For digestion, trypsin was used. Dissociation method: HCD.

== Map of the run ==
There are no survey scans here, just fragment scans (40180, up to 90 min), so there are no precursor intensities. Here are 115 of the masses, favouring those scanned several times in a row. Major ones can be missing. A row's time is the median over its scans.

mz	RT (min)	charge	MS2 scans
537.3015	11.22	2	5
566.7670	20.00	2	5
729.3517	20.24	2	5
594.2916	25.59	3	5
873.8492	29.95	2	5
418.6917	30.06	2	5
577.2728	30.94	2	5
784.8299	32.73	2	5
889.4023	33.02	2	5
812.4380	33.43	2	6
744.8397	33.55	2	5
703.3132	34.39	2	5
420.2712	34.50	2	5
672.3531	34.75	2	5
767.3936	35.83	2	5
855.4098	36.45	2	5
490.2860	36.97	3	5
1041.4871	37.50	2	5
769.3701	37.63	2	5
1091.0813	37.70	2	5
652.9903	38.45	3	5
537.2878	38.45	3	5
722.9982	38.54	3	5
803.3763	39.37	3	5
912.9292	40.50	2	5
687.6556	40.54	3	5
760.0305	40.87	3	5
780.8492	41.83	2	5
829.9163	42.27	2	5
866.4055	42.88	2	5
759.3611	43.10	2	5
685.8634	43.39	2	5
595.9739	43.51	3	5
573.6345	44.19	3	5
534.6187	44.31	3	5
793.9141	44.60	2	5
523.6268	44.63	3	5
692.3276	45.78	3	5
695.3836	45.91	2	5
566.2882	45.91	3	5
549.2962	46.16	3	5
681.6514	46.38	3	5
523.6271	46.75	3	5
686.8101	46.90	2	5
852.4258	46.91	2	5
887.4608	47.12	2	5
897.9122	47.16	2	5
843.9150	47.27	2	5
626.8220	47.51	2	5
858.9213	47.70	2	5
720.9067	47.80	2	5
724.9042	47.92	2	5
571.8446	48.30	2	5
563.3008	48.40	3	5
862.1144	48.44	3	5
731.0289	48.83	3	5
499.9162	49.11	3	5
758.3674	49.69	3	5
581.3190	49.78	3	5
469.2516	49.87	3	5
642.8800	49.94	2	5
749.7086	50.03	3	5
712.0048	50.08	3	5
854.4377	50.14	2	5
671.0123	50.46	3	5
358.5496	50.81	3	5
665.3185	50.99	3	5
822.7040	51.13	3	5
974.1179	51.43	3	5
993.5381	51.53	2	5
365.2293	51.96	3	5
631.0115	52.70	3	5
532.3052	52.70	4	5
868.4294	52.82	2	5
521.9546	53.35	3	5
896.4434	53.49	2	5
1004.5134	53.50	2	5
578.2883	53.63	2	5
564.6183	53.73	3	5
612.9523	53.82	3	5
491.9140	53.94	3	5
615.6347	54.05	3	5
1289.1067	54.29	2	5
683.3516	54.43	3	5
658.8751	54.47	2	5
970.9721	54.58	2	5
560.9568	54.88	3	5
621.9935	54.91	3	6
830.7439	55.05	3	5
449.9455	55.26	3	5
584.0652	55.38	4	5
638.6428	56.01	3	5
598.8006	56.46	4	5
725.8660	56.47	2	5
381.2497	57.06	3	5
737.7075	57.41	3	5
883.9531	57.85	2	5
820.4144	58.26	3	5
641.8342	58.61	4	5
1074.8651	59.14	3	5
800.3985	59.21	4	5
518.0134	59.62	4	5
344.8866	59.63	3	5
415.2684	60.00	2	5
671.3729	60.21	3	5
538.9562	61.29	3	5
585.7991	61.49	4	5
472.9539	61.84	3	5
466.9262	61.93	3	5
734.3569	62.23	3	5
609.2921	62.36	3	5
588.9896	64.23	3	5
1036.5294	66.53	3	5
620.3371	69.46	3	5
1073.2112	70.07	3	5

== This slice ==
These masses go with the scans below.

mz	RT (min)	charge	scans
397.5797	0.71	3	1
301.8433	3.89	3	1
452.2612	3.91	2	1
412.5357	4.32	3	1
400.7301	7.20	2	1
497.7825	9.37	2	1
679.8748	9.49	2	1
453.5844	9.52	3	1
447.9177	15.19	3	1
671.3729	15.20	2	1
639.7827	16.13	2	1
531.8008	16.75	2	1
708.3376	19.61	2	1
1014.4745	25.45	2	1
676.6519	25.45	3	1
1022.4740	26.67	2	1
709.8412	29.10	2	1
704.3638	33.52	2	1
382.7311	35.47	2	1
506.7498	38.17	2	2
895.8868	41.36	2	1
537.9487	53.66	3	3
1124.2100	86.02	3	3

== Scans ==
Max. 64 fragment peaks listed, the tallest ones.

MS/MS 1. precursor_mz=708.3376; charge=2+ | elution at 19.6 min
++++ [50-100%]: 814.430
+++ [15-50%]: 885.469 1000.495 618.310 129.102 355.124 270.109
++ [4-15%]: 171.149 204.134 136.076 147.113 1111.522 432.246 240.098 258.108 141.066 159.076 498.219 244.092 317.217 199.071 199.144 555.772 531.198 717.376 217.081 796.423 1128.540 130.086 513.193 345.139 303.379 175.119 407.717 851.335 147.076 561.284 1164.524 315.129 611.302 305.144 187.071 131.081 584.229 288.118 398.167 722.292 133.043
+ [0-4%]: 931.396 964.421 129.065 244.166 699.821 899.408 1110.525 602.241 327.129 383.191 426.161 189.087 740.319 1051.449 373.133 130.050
Fragment assignments: 147.113 y1+ +K, 204.134 y2+ +G, 317.217 y3+ +L, 432.246 y4+ +D, 561.284 y5+ +E, 618.310 y6+ +G, 717.376 y7+ +V, 814.430 y8+ +P, 407.717 y8++, 885.469 y9+ +A, 1000.495 y10+ +D, 1128.540 y11+ +Q, 159.076 b2+ +AS, 288.118 b3+ +E, 531.198 b5+ +QD, 602.241 b6+ +A, 129.102 y1-H2O+, 130.086 y1-NH3+, 796.423 y8-H2O+, 1111.522 y11-NH3+, 555.772 y11-H2O++, 141.066 b2-H2O+, 270.109 b3-H2O+, 398.167 b4-H2O+, 513.193 b5-H2O+, 584.229 b6-H2O+, 131.081 a2+, 699.821 prec-NH3++, 187.071 internal DA, 189.087 internal SE-CO, 199.071 internal SE-H2O, 217.081 internal SE, 240.098 internal EQ-H2O, 244.092 internal QD, 258.108 internal EQ, 315.129 internal QDA, 327.129 internal SEQ-H2O, 345.139 internal SEQ, 355.124 internal EQD-H2O, 373.133 internal EQD, 383.191 internal DAPV, 498.219 internal PVGED, 611.302 internal PVGEDL
Peptide: ASEQDAPVGEDLGK
Confidence in the match: firm, 99%

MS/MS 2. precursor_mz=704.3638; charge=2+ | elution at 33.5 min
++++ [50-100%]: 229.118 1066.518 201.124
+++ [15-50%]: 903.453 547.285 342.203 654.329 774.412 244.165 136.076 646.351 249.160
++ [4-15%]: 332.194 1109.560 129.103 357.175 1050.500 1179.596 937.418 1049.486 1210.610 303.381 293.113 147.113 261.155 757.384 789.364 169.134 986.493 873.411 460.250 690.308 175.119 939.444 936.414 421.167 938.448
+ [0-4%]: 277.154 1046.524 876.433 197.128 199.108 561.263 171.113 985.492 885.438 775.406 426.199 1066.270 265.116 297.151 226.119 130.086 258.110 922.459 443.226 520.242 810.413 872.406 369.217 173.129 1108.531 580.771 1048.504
Fragment assignments: 147.113 y1+ +K, 261.155 y2+ +N, 332.194 y3+ +A, 460.250 y4+ +Q, 547.285 y5+ +S, 646.351 y6+ +V, 774.412 y7+ +Q, 903.453 y8+ +E, 1066.518 y9+ +Y, 1179.596 y10+ +I, 229.118 b2+ +DL, 342.203 b3+ +I, 129.103 y1-H2O+, 130.086 y1-NH3+, 443.226 y4-NH3+, 757.384 y7-NH3+, 885.438 y8-H2O+, 1048.504 y9-H2O+, 1049.486 y9-NH3+, 201.124 a2+, 249.160 internal IY-CO, 258.110 internal EQ, 265.116 internal YE-CO, 277.154 internal IY, 293.113 internal YE, 357.175 internal EQV, 520.242 internal YEQV, 136.076 Imm-Y
Peptide: DLIYEQVSQANK
Confidence in the match: good, 90%

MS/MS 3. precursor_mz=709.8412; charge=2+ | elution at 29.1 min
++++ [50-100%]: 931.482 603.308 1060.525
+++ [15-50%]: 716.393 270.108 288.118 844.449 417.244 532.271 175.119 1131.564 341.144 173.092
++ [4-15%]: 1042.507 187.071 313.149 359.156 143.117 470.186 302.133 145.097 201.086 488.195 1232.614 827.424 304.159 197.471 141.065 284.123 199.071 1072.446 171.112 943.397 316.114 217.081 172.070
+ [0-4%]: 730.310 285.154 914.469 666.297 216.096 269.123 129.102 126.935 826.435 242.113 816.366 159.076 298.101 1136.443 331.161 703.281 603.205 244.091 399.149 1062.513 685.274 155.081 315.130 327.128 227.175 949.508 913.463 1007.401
Fragment assignments: 175.119 y1+ +R, 304.159 y2+ +E, 417.244 y3+ +L, 532.271 y4+ +D, 603.308 y5+ +A, 716.393 y6+ +I, 844.449 y7+ +Q, 931.482 y8+ +S, 1060.525 y9+ +E, 1131.564 y10+ +A, 1232.614 y11+ +T, 187.071 b2+ +AD, 288.118 b3+ +T, 359.156 b4+ +A, 488.195 b5+ +E, 703.281 b7+ +SQ, 816.366 b8+ +I, 826.435 y7-H2O+, 827.424 y7-NH3+, 913.463 y8-H2O+, 1042.507 y9-H2O+, 270.108 b3-H2O+, 341.144 b4-H2O+, 470.186 b5-H2O+, 685.274 b7-H2O+, 159.076 a2+, 331.161 a4+, 145.097 internal TA-CO, 155.081 internal TA-H2O, 173.092 internal TA, 199.071 internal DT-H2O, 201.086 internal AE, 216.096 internal SQ, 217.081 internal DT, 284.123 internal TAE-H2O, 302.133 internal TAE
Peptide: ADTAESQIADLER
Confidence in the match: firm, 99%

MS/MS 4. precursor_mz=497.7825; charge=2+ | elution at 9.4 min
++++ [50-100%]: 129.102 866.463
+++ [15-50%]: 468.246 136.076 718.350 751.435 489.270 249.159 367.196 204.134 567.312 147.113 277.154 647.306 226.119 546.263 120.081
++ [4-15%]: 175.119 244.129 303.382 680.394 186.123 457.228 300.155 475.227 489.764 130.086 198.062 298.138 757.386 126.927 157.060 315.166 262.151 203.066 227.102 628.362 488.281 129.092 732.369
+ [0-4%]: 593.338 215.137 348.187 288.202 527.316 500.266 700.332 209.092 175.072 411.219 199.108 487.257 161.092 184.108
Fragment assignments: 147.113 y1+ +K, 204.134 y2+ +G, 367.196 y3+ +Y, 468.246 y4+ +T, 567.312 y5+ +V, 680.394 y6+ +L, 751.435 y7+ +A, 866.463 y8+ +D, 244.129 b2+ +KD, 315.166 b3+ +A, 527.316 b5+ +LV, 628.362 b6+ +T, 129.102 y1-H2O+, 130.086 y1-NH3+, 186.123 y2-H2O+, 226.119 b2-H2O+, 227.102 b2-NH3+, 298.138 b3-NH3+, 411.219 b4-NH3+, 489.270 prec-NH3++, 300.155 internal DAL, 136.076 Imm-Y
Peptide: KDALVTYGK
Confidence in the match: firm, 99%

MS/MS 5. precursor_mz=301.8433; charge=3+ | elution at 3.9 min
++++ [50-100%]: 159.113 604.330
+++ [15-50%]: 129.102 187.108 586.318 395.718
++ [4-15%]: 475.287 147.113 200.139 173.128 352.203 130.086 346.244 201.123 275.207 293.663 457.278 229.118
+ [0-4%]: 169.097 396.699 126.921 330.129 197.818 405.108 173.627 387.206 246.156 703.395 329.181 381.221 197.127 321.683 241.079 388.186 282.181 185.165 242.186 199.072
Fragment assignments: 147.113 y1+ +K, 275.207 y2+ +K, 346.244 y3+ +A, 173.627 y3++, 475.287 y4+ +E, 604.330 y5+ +E, 703.395 y6+ +V, 352.203 y6++, 395.718 y7++ +S, 201.123 b2+ +LS, 129.102 y1-H2O+, 130.086 y1-NH3+, 457.278 y4-H2O+, 586.318 y5-H2O+, 293.663 y5-H2O++, 387.206 y7-NH3++, 282.181 b3-H2O+, 173.128 a2+, 159.113 internal SV-CO, 169.097 internal SV-H2O, 187.108 internal SV, 200.139 internal AK, 229.118 internal VE, 329.181 internal EAK, 330.129 internal EEA
Peptide: LSVEEAKK
Confidence in the match: firm, 99%

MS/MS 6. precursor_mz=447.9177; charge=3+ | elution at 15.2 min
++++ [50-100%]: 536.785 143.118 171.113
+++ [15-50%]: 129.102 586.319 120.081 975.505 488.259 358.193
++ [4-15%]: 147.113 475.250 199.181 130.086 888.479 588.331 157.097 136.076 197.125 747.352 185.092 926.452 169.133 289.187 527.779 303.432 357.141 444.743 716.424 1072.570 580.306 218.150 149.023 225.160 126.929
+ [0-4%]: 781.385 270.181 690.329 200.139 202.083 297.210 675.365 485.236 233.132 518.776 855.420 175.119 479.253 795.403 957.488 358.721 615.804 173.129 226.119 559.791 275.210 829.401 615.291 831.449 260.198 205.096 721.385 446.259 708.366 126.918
Fragment assignments: 147.113 y1+ +K, 218.150 y2+ +A, 289.187 y3+ +A, 475.250 y5+ +GE, 588.331 y6+ +I, 716.424 y7+ +K, 358.721 y7++, 831.449 y8+ +D, 888.479 y9+ +G, 444.743 y9++, 975.505 y10+ +S, 488.259 y10++, 1072.570 y11+ +P, 536.785 y11++, 358.193 y11+++, 586.319 y12++ +V, 171.113 b2+ +AV, 270.181 b3+ +V, 129.102 y1-H2O+, 130.086 y1-NH3+, 200.139 y2-H2O+, 479.253 y10-H2O++, 527.779 y11-H2O++, 143.118 a2+, 157.097 internal PS-CO, 185.092 internal PS, 357.141 internal PSGD, 485.236 internal PSGDK
Peptide: AVVPSGDKIGEAAK
Confidence in the match: firm, 99%

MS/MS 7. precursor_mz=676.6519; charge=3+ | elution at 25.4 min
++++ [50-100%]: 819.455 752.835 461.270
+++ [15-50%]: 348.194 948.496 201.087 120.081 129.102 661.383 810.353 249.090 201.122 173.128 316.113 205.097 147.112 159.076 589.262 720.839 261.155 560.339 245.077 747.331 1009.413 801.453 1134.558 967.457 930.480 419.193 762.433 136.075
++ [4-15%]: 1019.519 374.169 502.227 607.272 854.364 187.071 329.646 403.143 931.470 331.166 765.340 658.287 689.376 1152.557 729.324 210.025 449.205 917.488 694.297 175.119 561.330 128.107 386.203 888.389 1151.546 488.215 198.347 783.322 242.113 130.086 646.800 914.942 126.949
Fragment assignments: 147.112 y1+ +K, 261.155 y2+ +N, 461.270 y4+ +LS, 560.339 y5+ +V, 661.383 y6+ +T, 762.433 y7+ +T, 819.455 y8+ +G, 948.496 y9+ +E, 1134.558 y11+ +DA, 249.090 b2+ +M(ox)T, 449.205 b4+ +VT, 607.272 b6+ +GT, 765.340 b8+ +SA, 1009.413 b10+ +ED, 129.102 y1-H2O+, 130.086 y1-NH3+, 930.480 y9-H2O+, 931.470 y9-NH3+, 488.215 b5-H2O+, 589.262 b6-H2O+, 747.331 b8-H2O+, 159.076 internal TG, 173.128 internal TV-CO, 187.071 internal DA, 201.087 internal AE, 201.122 internal TV, 245.077 internal ED, 316.113 internal AED, 403.143 internal SAED
Peptide: M(ox)TVTGTSAEDAEGTTVLSNK
Confidence in the match: firm, 99%

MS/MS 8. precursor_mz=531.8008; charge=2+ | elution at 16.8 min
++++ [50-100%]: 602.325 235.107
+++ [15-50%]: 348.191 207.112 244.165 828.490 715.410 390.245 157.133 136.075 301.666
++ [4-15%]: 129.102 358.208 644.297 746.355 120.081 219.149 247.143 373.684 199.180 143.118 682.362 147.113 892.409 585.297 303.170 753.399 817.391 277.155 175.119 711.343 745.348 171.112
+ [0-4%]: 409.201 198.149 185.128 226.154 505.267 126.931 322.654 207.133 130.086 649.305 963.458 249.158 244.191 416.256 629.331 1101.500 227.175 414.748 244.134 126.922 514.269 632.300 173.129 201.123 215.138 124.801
Fragment assignments: 175.119 y1+ +R, 390.245 y3+ +KS, 505.267 y4+ +D, 602.325 y5+ +P, 301.666 y5++, 715.410 y6+ +L, 358.208 y6++, 828.490 y7+ +L, 414.748 y7++, 235.107 b2+ +AY, 348.191 b3+ +L, 244.134 y4-H2O++, 585.297 y5-NH3+, 207.112 a2+, 199.180 internal LL-CO, 227.175 internal LL, 249.158 internal YL-CO, 277.155 internal YL, 136.075 Imm-Y
Peptide: AYLLPDKSR
Confidence in the match: firm, 99%

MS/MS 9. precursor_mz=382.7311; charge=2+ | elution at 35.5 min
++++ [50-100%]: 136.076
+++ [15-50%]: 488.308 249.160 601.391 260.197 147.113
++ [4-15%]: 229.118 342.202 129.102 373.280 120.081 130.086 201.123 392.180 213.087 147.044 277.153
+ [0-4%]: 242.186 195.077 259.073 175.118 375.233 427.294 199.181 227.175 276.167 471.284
Fragment assignments: no ion series assigned
Peptide: not identified

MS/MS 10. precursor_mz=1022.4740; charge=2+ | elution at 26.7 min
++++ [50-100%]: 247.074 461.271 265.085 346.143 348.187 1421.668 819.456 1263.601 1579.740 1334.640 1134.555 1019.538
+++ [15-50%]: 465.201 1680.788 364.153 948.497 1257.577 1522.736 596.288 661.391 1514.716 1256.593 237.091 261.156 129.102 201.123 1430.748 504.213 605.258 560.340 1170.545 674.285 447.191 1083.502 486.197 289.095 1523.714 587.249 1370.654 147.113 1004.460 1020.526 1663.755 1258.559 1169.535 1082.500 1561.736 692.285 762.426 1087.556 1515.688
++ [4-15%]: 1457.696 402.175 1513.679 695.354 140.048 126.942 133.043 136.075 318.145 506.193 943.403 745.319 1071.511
Against scan 7, the neutral mass is about 16.00 Da heavier. Recurring here: scan 7's y1+, y2+, y4+, y5+, y6+, y8+, y9+ and y11+. Moved by the same mass: that scan's b2+ to 265.085, b4+ to 465.201.
Fragment assignments: 147.113 y1+ +K, 261.156 y2+ +N, 348.187 y3+ +S, 461.271 y4+ +L, 560.340 y5+ +V, 661.391 y6+ +T, 819.456 y8+ +GT, 948.497 y9+ +E, 1019.538 y10+ +A, 1134.555 y11+ +D, 1263.601 y12+ +E, 1334.640 y13+ +A, 1421.668 y14+ +S, 1579.740 y16+ +GT, 1680.788 y17+ +T, 265.085 b2+ +M(diox)T, 364.153 b3+ +V, 465.201 b4+ +T, 129.102 y1-H2O+, 1561.736 y16-H2O+, 1663.755 y17-NH3+, 247.074 b2-H2O+, 346.143 b3-H2O+, 447.191 b4-H2O+, 504.213 b5-H2O+, 605.258 b6-H2O+, 692.285 b7-H2O+, 237.091 a2+, 201.123 internal TV
Peptide: M(diox)TVTGTSAEDAEGTTVLSNK
Confidence in the match: good, 90%

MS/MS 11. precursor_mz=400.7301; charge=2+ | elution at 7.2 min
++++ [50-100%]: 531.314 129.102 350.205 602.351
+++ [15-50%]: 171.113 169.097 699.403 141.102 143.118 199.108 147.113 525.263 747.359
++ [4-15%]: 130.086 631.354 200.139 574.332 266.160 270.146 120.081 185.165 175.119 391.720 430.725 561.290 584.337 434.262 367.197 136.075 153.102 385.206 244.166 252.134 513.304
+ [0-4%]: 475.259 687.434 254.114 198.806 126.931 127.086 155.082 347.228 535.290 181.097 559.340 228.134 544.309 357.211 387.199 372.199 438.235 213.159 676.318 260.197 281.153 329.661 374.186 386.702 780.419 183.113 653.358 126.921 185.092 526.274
Fragment assignments: 147.113 y1+ +K, 260.197 y2+ +I, 347.228 y3+ +S, 434.262 y4+ +S, 531.314 y5+ +P, 266.160 y5++, 602.351 y6+ +A, 699.403 y7+ +P, 350.205 y7++, 199.108 b2+ +TP, 270.146 b3+ +A, 367.197 b4+ +P, 129.102 y1-H2O+, 130.086 y1-NH3+, 513.304 y5-H2O+, 584.337 y6-H2O+, 181.097 b2-H2O+, 252.134 b3-H2O+, 171.113 a2+, 391.720 prec-H2O++, 141.102 internal PA-CO, 169.097 internal PA, 185.092 internal PS, 385.206 internal PSSI
Peptide: TPAPSSIK
Confidence in the match: firm, 99%

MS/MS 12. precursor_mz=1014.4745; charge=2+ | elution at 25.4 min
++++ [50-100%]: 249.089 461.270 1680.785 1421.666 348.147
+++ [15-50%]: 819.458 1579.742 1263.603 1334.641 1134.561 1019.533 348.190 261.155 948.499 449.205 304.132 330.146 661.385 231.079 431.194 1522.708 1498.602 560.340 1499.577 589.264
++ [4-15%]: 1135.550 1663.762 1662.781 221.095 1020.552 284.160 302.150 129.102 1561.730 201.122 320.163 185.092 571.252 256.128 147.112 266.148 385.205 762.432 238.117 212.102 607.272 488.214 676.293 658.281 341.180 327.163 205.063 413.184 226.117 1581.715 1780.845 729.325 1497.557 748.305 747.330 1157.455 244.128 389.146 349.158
Same neutral mass as scan 7, at another charge and at about the same time. Recurring here: scan 7's y2+, y4+, y5+, y6+, y7+, y8+, y9+ and y11+.
Fragment assignments: 147.112 y1+ +K, 261.155 y2+ +N, 348.190 y3+ +S, 461.270 y4+ +L, 560.340 y5+ +V, 661.385 y6+ +T, 762.432 y7+ +T, 819.458 y8+ +G, 948.499 y9+ +E, 1019.533 y10+ +A, 1134.561 y11+ +D, 1263.603 y12+ +E, 1334.641 y13+ +A, 1421.666 y14+ +S, 1522.708 y15+ +T, 1579.742 y16+ +G, 249.089 b2+ +M(ox)T, 449.205 b4+ +VT, 607.272 b6+ +GT, 129.102 y1-H2O+, 244.128 y2-NH3+, 1561.730 y16-H2O+, 1663.762 y17-NH3+, 185.092 b2-CH4SO+, 231.079 b2-H2O+, 284.160 b3-CH4SO+, 330.146 b3-H2O+, 385.205 b4-CH4SO+, 431.194 b4-H2O+, 488.214 b5-H2O+, 589.264 b6-H2O+, 676.293 b7-H2O+, 747.330 b8-H2O+, 221.095 a2+, 320.163 a3+, 201.122 internal TV
Peptide: M(ox)TVTGTSAEDAEGTTVLSNK
Confidence in the match: firm, 99%

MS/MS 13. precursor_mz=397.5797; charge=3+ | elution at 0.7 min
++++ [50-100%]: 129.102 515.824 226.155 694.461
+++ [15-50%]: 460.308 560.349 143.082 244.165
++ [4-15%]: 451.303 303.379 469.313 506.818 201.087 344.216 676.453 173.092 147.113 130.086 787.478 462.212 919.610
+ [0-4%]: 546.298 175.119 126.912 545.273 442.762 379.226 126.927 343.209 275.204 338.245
Fragment assignments: 147.113 y1+ +K, 244.165 y2+ +P, 469.313 y4+ +PK, 694.461 y6+ +PK, 919.610 y8+ +PK, 460.308 y8++, 560.349 y10++ +AE, 143.082 b2+ +AA, 129.102 y1-H2O+, 130.086 y1-NH3+, 226.155 y2-H2O+, 451.303 y4-H2O+, 515.824 y9-H2O++, 173.092 internal AE-CO, 201.087 internal AE, 676.453 internal PKPKPK
Peptide: AAEPKPKPKPK
Confidence in the match: firm, 99%

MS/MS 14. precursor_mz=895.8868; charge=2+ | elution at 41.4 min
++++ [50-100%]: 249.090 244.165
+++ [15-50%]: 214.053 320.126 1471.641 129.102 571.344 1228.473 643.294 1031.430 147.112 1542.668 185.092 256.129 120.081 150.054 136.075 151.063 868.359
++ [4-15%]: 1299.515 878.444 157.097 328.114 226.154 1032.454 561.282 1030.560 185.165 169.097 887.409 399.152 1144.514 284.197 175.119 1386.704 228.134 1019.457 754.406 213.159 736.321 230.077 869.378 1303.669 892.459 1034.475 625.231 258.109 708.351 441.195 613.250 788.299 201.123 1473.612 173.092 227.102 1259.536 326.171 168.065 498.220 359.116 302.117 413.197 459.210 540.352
Fragment assignments: 147.112 y1+ +K, 244.165 y2+ +P, 561.282 y5+ +TTD, 708.351 y6+ +F, 1031.430 y8+ +YC(cam), 1144.514 y9+ +L, 1259.536 y10+ +D, 1471.641 y12+ +PD, 736.321 y12++, 1542.668 y13+ +A, 249.090 b2+ +TM(ox), 320.126 b3+ +A, 129.102 y1-H2O+, 226.154 y2-H2O+, 185.092 b2-CH4SO+, 256.129 b3-CH4SO+, 302.117 b3-H2O+, 169.097 internal AP, 328.114 internal PDD, 399.152 internal APDD, 441.195 internal PDDL, 120.081 Imm-F, 136.075 Imm-Y
Peptide: TM(ox)APDDLYC(cam)FTTDPK
Confidence in the match: firm, 99%

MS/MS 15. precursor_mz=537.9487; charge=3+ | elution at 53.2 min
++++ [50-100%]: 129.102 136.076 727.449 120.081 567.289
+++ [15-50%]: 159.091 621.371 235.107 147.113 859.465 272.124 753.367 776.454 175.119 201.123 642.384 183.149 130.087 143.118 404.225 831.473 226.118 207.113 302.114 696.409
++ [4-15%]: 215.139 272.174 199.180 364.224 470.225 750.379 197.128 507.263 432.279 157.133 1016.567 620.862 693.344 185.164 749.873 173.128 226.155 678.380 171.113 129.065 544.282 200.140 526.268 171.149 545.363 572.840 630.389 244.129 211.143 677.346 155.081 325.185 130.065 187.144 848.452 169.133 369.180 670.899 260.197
Fragment assignments: 175.119 y1+ +R, 404.225 y3+ +QT, 567.289 y4+ +Y, 753.367 y5+ +W, 693.344 y10++, 749.873 y11++ +L, 696.409 b6+, 859.465 b7+ +Y, 199.180 a2+, 831.473 a7+, 136.076 Imm-Y, 159.091 Imm-W, 750.379 y11++ iso1
Peptide: ILRPESYWYQTR
Confidence in the match: firm, 99%

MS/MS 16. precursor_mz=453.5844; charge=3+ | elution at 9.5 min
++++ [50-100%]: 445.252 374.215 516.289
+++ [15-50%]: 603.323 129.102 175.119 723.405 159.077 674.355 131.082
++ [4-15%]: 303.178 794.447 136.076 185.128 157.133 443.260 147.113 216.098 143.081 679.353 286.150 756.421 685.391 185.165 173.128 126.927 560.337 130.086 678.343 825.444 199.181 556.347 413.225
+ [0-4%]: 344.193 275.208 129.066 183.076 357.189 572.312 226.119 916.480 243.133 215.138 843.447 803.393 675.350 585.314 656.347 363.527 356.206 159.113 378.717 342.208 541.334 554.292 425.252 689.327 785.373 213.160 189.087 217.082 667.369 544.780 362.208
Fragment assignments: 175.119 y1+ +R, 303.178 y2+ +Q, 374.215 y3+ +A, 445.252 y4+ +A, 516.289 y5+ +A, 603.323 y6+ +S, 674.355 y7+ +A, 803.393 y8+ +E, 916.480 y9+ +L, 216.098 b2+ +TN, 344.193 b3+ +K, 443.260 b4+ +V, 556.347 b5+ +L, 685.391 b6+ +E, 756.421 b7+ +A, 378.717 b7++, 843.447 b8+ +S, 286.150 y2-NH3+, 356.206 y3-H2O+, 357.189 y3-NH3+, 585.314 y6-H2O+, 656.347 y7-H2O+, 425.252 b4-H2O+, 667.369 b6-H2O+, 825.444 b8-H2O+, 413.225 b8-H2O++, 131.082 internal AS-CO, 143.081 internal AA, 159.077 internal AS, 185.165 internal VL-CO, 213.160 internal VL, 215.138 internal LE-CO, 243.133 internal LE
Peptide: TNKVLEASAAAQR
Confidence in the match: firm, 99%

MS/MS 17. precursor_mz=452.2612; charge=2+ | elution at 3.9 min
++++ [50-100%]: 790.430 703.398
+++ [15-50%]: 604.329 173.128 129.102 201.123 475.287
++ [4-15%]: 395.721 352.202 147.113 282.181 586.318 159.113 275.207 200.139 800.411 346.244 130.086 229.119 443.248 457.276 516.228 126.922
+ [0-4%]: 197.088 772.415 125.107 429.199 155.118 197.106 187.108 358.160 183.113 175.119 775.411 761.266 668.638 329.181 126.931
Same neutral mass as scan 5, at another charge and at about the same time. Recurring here: that scan's y1+, y2+, y3+, y4+, y5+, y6+, y6++ and y7++.
Fragment assignments: 147.113 y1+ +K, 275.207 y2+ +K, 346.244 y3+ +A, 475.287 y4+ +E, 604.329 y5+ +E, 703.398 y6+ +V, 352.202 y6++, 790.430 y7+ +S, 395.721 y7++, 201.123 b2+ +LS, 129.102 y1-H2O+, 130.086 y1-NH3+, 457.276 y4-H2O+, 586.318 y5-H2O+, 772.415 y7-H2O+, 183.113 b2-H2O+, 282.181 b3-H2O+, 173.128 a2+, 159.113 internal SV-CO, 187.108 internal SV, 200.139 internal AK, 229.119 internal VE, 329.181 internal EAK, 358.160 internal VEE, 429.199 internal VEEA
Peptide: LSVEEAKK
Confidence in the match: firm, 99%

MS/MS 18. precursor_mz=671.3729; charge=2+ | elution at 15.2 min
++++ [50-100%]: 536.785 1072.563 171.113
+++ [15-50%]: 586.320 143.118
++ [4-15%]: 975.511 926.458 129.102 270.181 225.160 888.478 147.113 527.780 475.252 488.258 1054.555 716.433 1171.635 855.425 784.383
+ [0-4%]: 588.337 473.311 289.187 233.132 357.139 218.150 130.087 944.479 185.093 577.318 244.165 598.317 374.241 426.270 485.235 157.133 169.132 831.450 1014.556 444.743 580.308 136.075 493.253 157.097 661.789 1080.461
Same neutral mass as scan 6, in a different charge state and at about the same time. The peaks in common include scan 6's y8+, y9+, y9++, y10+, y10++, y11+, y11++ and y12++.
Fragment assignments: 147.113 y1+ +K, 218.150 y2+ +A, 289.187 y3+ +A, 475.252 y5+ +GE, 588.337 y6+ +I, 716.433 y7+ +K, 831.450 y8+ +D, 888.478 y9+ +G, 444.743 y9++, 975.511 y10+ +S, 488.258 y10++, 1072.563 y11+ +P, 536.785 y11++, 1171.635 y12+ +V, 586.320 y12++, 171.113 b2+ +AV, 270.181 b3+ +V, 598.317 b13++, 129.102 y1-H2O+, 130.087 y1-NH3+, 1054.555 y11-H2O+, 527.780 y11-H2O++, 577.318 y12-H2O++, 143.118 a2+, 157.097 internal PS-CO, 185.093 internal PS, 357.139 internal PSGD, 485.235 internal PSGDK
Peptide: AVVPSGDKIGEAAK
Confidence in the match: firm, 99%

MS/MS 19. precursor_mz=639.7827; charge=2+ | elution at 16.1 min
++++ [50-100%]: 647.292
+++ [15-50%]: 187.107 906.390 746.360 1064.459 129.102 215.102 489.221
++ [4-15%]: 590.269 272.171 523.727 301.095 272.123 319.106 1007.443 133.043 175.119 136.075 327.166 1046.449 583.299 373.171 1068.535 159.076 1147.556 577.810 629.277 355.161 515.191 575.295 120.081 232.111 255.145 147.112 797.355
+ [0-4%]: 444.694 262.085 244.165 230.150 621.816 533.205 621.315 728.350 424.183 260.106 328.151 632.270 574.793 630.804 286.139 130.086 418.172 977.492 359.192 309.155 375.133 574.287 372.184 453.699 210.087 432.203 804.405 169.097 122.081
Fragment assignments: 175.119 y1+ +R, 272.171 y2+ +P, 432.203 y3+ +C(cam), 489.221 y4+ +G, 590.269 y5+ +T, 647.292 y6+ +G, 746.360 y7+ +V, 906.390 y8+ +C(cam), 453.699 y8++, 1007.443 y9+ +T, 1064.459 y10+ +G, 215.102 b2+ +DV, 272.123 b3+ +G, 373.171 b4+ +T, 533.205 b5+ +C(cam), 632.270 b6+ +V, 255.145 y2-NH3+, 629.277 y6-H2O+, 728.350 y7-H2O+, 444.694 y8-H2O++, 1046.449 y10-H2O+, 523.727 y10-H2O++, 355.161 b4-H2O+, 515.191 b5-H2O+, 187.107 a2+, 159.076 internal GT, 232.111 internal C(cam)V-CO, 260.106 internal C(cam)V, 262.085 internal TC(cam), 301.095 internal GTC(cam)-H2O, 319.106 internal GTC(cam), 418.172 internal VGTC(cam), 133.043 Imm-C(cam)
Peptide: DVGTC(cam)VGTGC(cam)PR
Confidence in the match: firm, 99%

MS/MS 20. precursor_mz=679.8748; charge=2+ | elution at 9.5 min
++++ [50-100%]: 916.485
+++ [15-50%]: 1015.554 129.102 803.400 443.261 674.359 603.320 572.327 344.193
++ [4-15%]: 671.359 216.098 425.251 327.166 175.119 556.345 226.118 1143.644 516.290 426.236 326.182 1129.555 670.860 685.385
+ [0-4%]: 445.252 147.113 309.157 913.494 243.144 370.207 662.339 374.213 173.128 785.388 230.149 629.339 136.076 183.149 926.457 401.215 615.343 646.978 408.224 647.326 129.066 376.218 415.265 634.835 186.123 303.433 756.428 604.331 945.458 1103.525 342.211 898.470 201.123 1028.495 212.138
Same neutral mass as scan 16, in a different charge state and at about the same time. Shared peaks include that scan's y1+, y3+, y4+, y5+, y6+, y7+, y8+ and y9+.
Fragment assignments: 175.119 y1+ +R, 374.213 y3+ +AQ, 445.252 y4+ +A, 516.290 y5+ +A, 603.320 y6+ +S, 674.359 y7+ +A, 803.400 y8+ +E, 916.485 y9+ +L, 1015.554 y10+ +V, 1143.644 y11+ +K, 572.327 y11++, 216.098 b2+ +TN, 344.193 b3+ +K, 443.261 b4+ +V, 556.345 b5+ +L, 685.385 b6+ +E, 756.428 b7+ +A, 785.388 y8-H2O+, 898.470 y9-H2O+, 326.182 b3-H2O+, 327.166 b3-NH3+, 425.251 b4-H2O+, 426.236 b4-NH3+, 370.207 b7-NH3++, 415.265 a4+, 671.359 prec-NH3++, 243.144 internal NK, 342.211 internal NKV
Peptide: TNKVLEASAAAQR
Confidence in the match: firm, 99%

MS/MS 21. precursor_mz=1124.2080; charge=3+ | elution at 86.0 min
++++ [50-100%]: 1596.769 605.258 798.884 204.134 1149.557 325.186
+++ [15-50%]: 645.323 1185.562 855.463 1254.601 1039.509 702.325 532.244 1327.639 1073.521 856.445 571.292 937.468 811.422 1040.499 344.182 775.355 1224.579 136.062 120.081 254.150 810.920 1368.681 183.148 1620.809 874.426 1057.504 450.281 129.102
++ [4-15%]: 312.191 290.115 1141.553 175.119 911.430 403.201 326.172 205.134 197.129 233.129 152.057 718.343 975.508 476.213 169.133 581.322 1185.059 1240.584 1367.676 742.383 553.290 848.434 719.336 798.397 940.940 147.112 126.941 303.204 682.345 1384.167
Fragment assignments: 175.119 y1+ +R, 450.281 y3+ +FK, 937.468 y8+, 1224.579 y11+ +TAD, 1596.769 y15+, 798.884 y15++, 1149.557 y21++, 1185.059 y22++ +A, 476.213 b4+, 605.258 b5+ +E, 718.343 b6+ +L, 775.355 b7+ +G, 874.426 b8+ +V, 1073.521 b10+ +QA, 1240.584 y23-NH3++, 254.150 internal PVG, 325.186 internal APVG, 702.325 internal PVGFWD, 120.081 Imm-F
Peptide: AFE(me)NELGVQAPVGFWDPAGFTADGSVEDFKR
Confidence in the match: speculative, 30%

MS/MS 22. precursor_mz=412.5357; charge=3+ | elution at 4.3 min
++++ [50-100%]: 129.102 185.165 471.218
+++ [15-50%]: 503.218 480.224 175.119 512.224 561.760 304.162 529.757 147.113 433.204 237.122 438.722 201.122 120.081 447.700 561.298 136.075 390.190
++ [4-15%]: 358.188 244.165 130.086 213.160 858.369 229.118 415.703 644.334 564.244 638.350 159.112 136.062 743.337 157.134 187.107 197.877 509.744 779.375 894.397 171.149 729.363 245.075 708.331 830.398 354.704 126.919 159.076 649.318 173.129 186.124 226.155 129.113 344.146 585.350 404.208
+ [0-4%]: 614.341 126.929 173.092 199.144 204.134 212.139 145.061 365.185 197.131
Fragment assignments: 175.119 y1+ +R, 304.162 y2+ +E, 433.204 y3+ +E, 561.298 y4+ +K, 708.331 y5+ +M(ox), 779.375 y6+ +A, 390.190 y6++, 894.397 y7+ +D, 447.700 y7++, 512.224 y8++ +E, 561.760 y9++ +V, 213.160 b2+ +LV, 644.334 y5-CH4SO+, 358.188 y6-CH4SO++, 830.398 y7-CH4SO+, 415.703 y7-CH4SO++, 480.224 y8-CH4SO++, 503.218 y8-H2O++, 529.757 y9-CH4SO++, 185.165 a2+, 344.146 internal VED, 129.113 Imm-R
Peptide: LVEDAM(ox)KEER
Confidence in the match: firm, 99%

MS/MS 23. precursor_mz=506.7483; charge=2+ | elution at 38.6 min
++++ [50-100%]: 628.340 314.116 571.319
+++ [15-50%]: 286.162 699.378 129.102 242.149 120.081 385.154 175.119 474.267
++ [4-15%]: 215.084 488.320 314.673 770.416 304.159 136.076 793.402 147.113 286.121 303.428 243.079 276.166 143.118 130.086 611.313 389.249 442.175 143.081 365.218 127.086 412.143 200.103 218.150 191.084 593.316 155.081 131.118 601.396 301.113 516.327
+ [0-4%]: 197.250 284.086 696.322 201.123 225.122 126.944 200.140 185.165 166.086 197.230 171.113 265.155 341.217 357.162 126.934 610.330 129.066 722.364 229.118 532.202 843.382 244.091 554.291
Fragment assignments: 175.119 y1+ +R, 304.159 y2+ +E, 474.267 y4+ +GL, 571.319 y5+ +P, 286.162 y5++, 628.340 y6+ +G, 314.673 y6++, 699.378 y7+ +A, 770.416 y8+ +A, 243.079 b2+ +C(pyrocam)V, 314.116 b3+ +A, 385.154 b4+ +A, 442.175 b5+ +G, 554.291 y5-NH3+, 610.330 y6-H2O+, 611.313 y6-NH3+, 215.084 a2+, 286.121 a3+, 127.086 internal GP-CO, 129.066 internal AG, 143.081 internal AA, 143.118 internal VA-CO, 155.081 internal GP, 171.113 internal VA, 200.103 internal AAG, 242.149 internal VAA
Peptide: C(pyrocam)VAAGPGLER
Confidence in the match: fair, 75%

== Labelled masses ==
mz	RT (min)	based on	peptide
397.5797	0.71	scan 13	AAEPKPKPKPK
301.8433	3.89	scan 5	LSVEEAKK
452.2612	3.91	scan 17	LSVEEAKK
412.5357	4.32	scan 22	LVEDAM(ox)KEER
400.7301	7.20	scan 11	TPAPSSIK
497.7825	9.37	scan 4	KDALVTYGK
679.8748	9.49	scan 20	TNKVLEASAAAQR
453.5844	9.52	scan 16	TNKVLEASAAAQR
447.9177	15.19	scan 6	AVVPSGDKIGEAAK
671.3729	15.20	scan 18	AVVPSGDKIGEAAK
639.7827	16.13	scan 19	DVGTC(cam)VGTGC(cam)PR
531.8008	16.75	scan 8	AYLLPDKSR
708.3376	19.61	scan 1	ASEQDAPVGEDLGK
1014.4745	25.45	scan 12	M(ox)TVTGTSAEDAEGTTVLSNK
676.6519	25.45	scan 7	M(ox)TVTGTSAEDAEGTTVLSNK
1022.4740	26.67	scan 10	M(diox)TVTGTSAEDAEGTTVLSNK
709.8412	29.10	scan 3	ADTAESQIADLER
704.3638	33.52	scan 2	DLIYEQVSQANK
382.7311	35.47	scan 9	unknown
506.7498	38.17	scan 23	C(pyrocam)VAAGPGLER (uncertain)
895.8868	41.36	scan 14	TM(ox)APDDLYC(cam)FTTDPK
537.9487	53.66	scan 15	ILRPESYWYQTR
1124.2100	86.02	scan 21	AFE(me)NELGVQAPVGFWDPAGFTADGSVEDFKR (only a guess)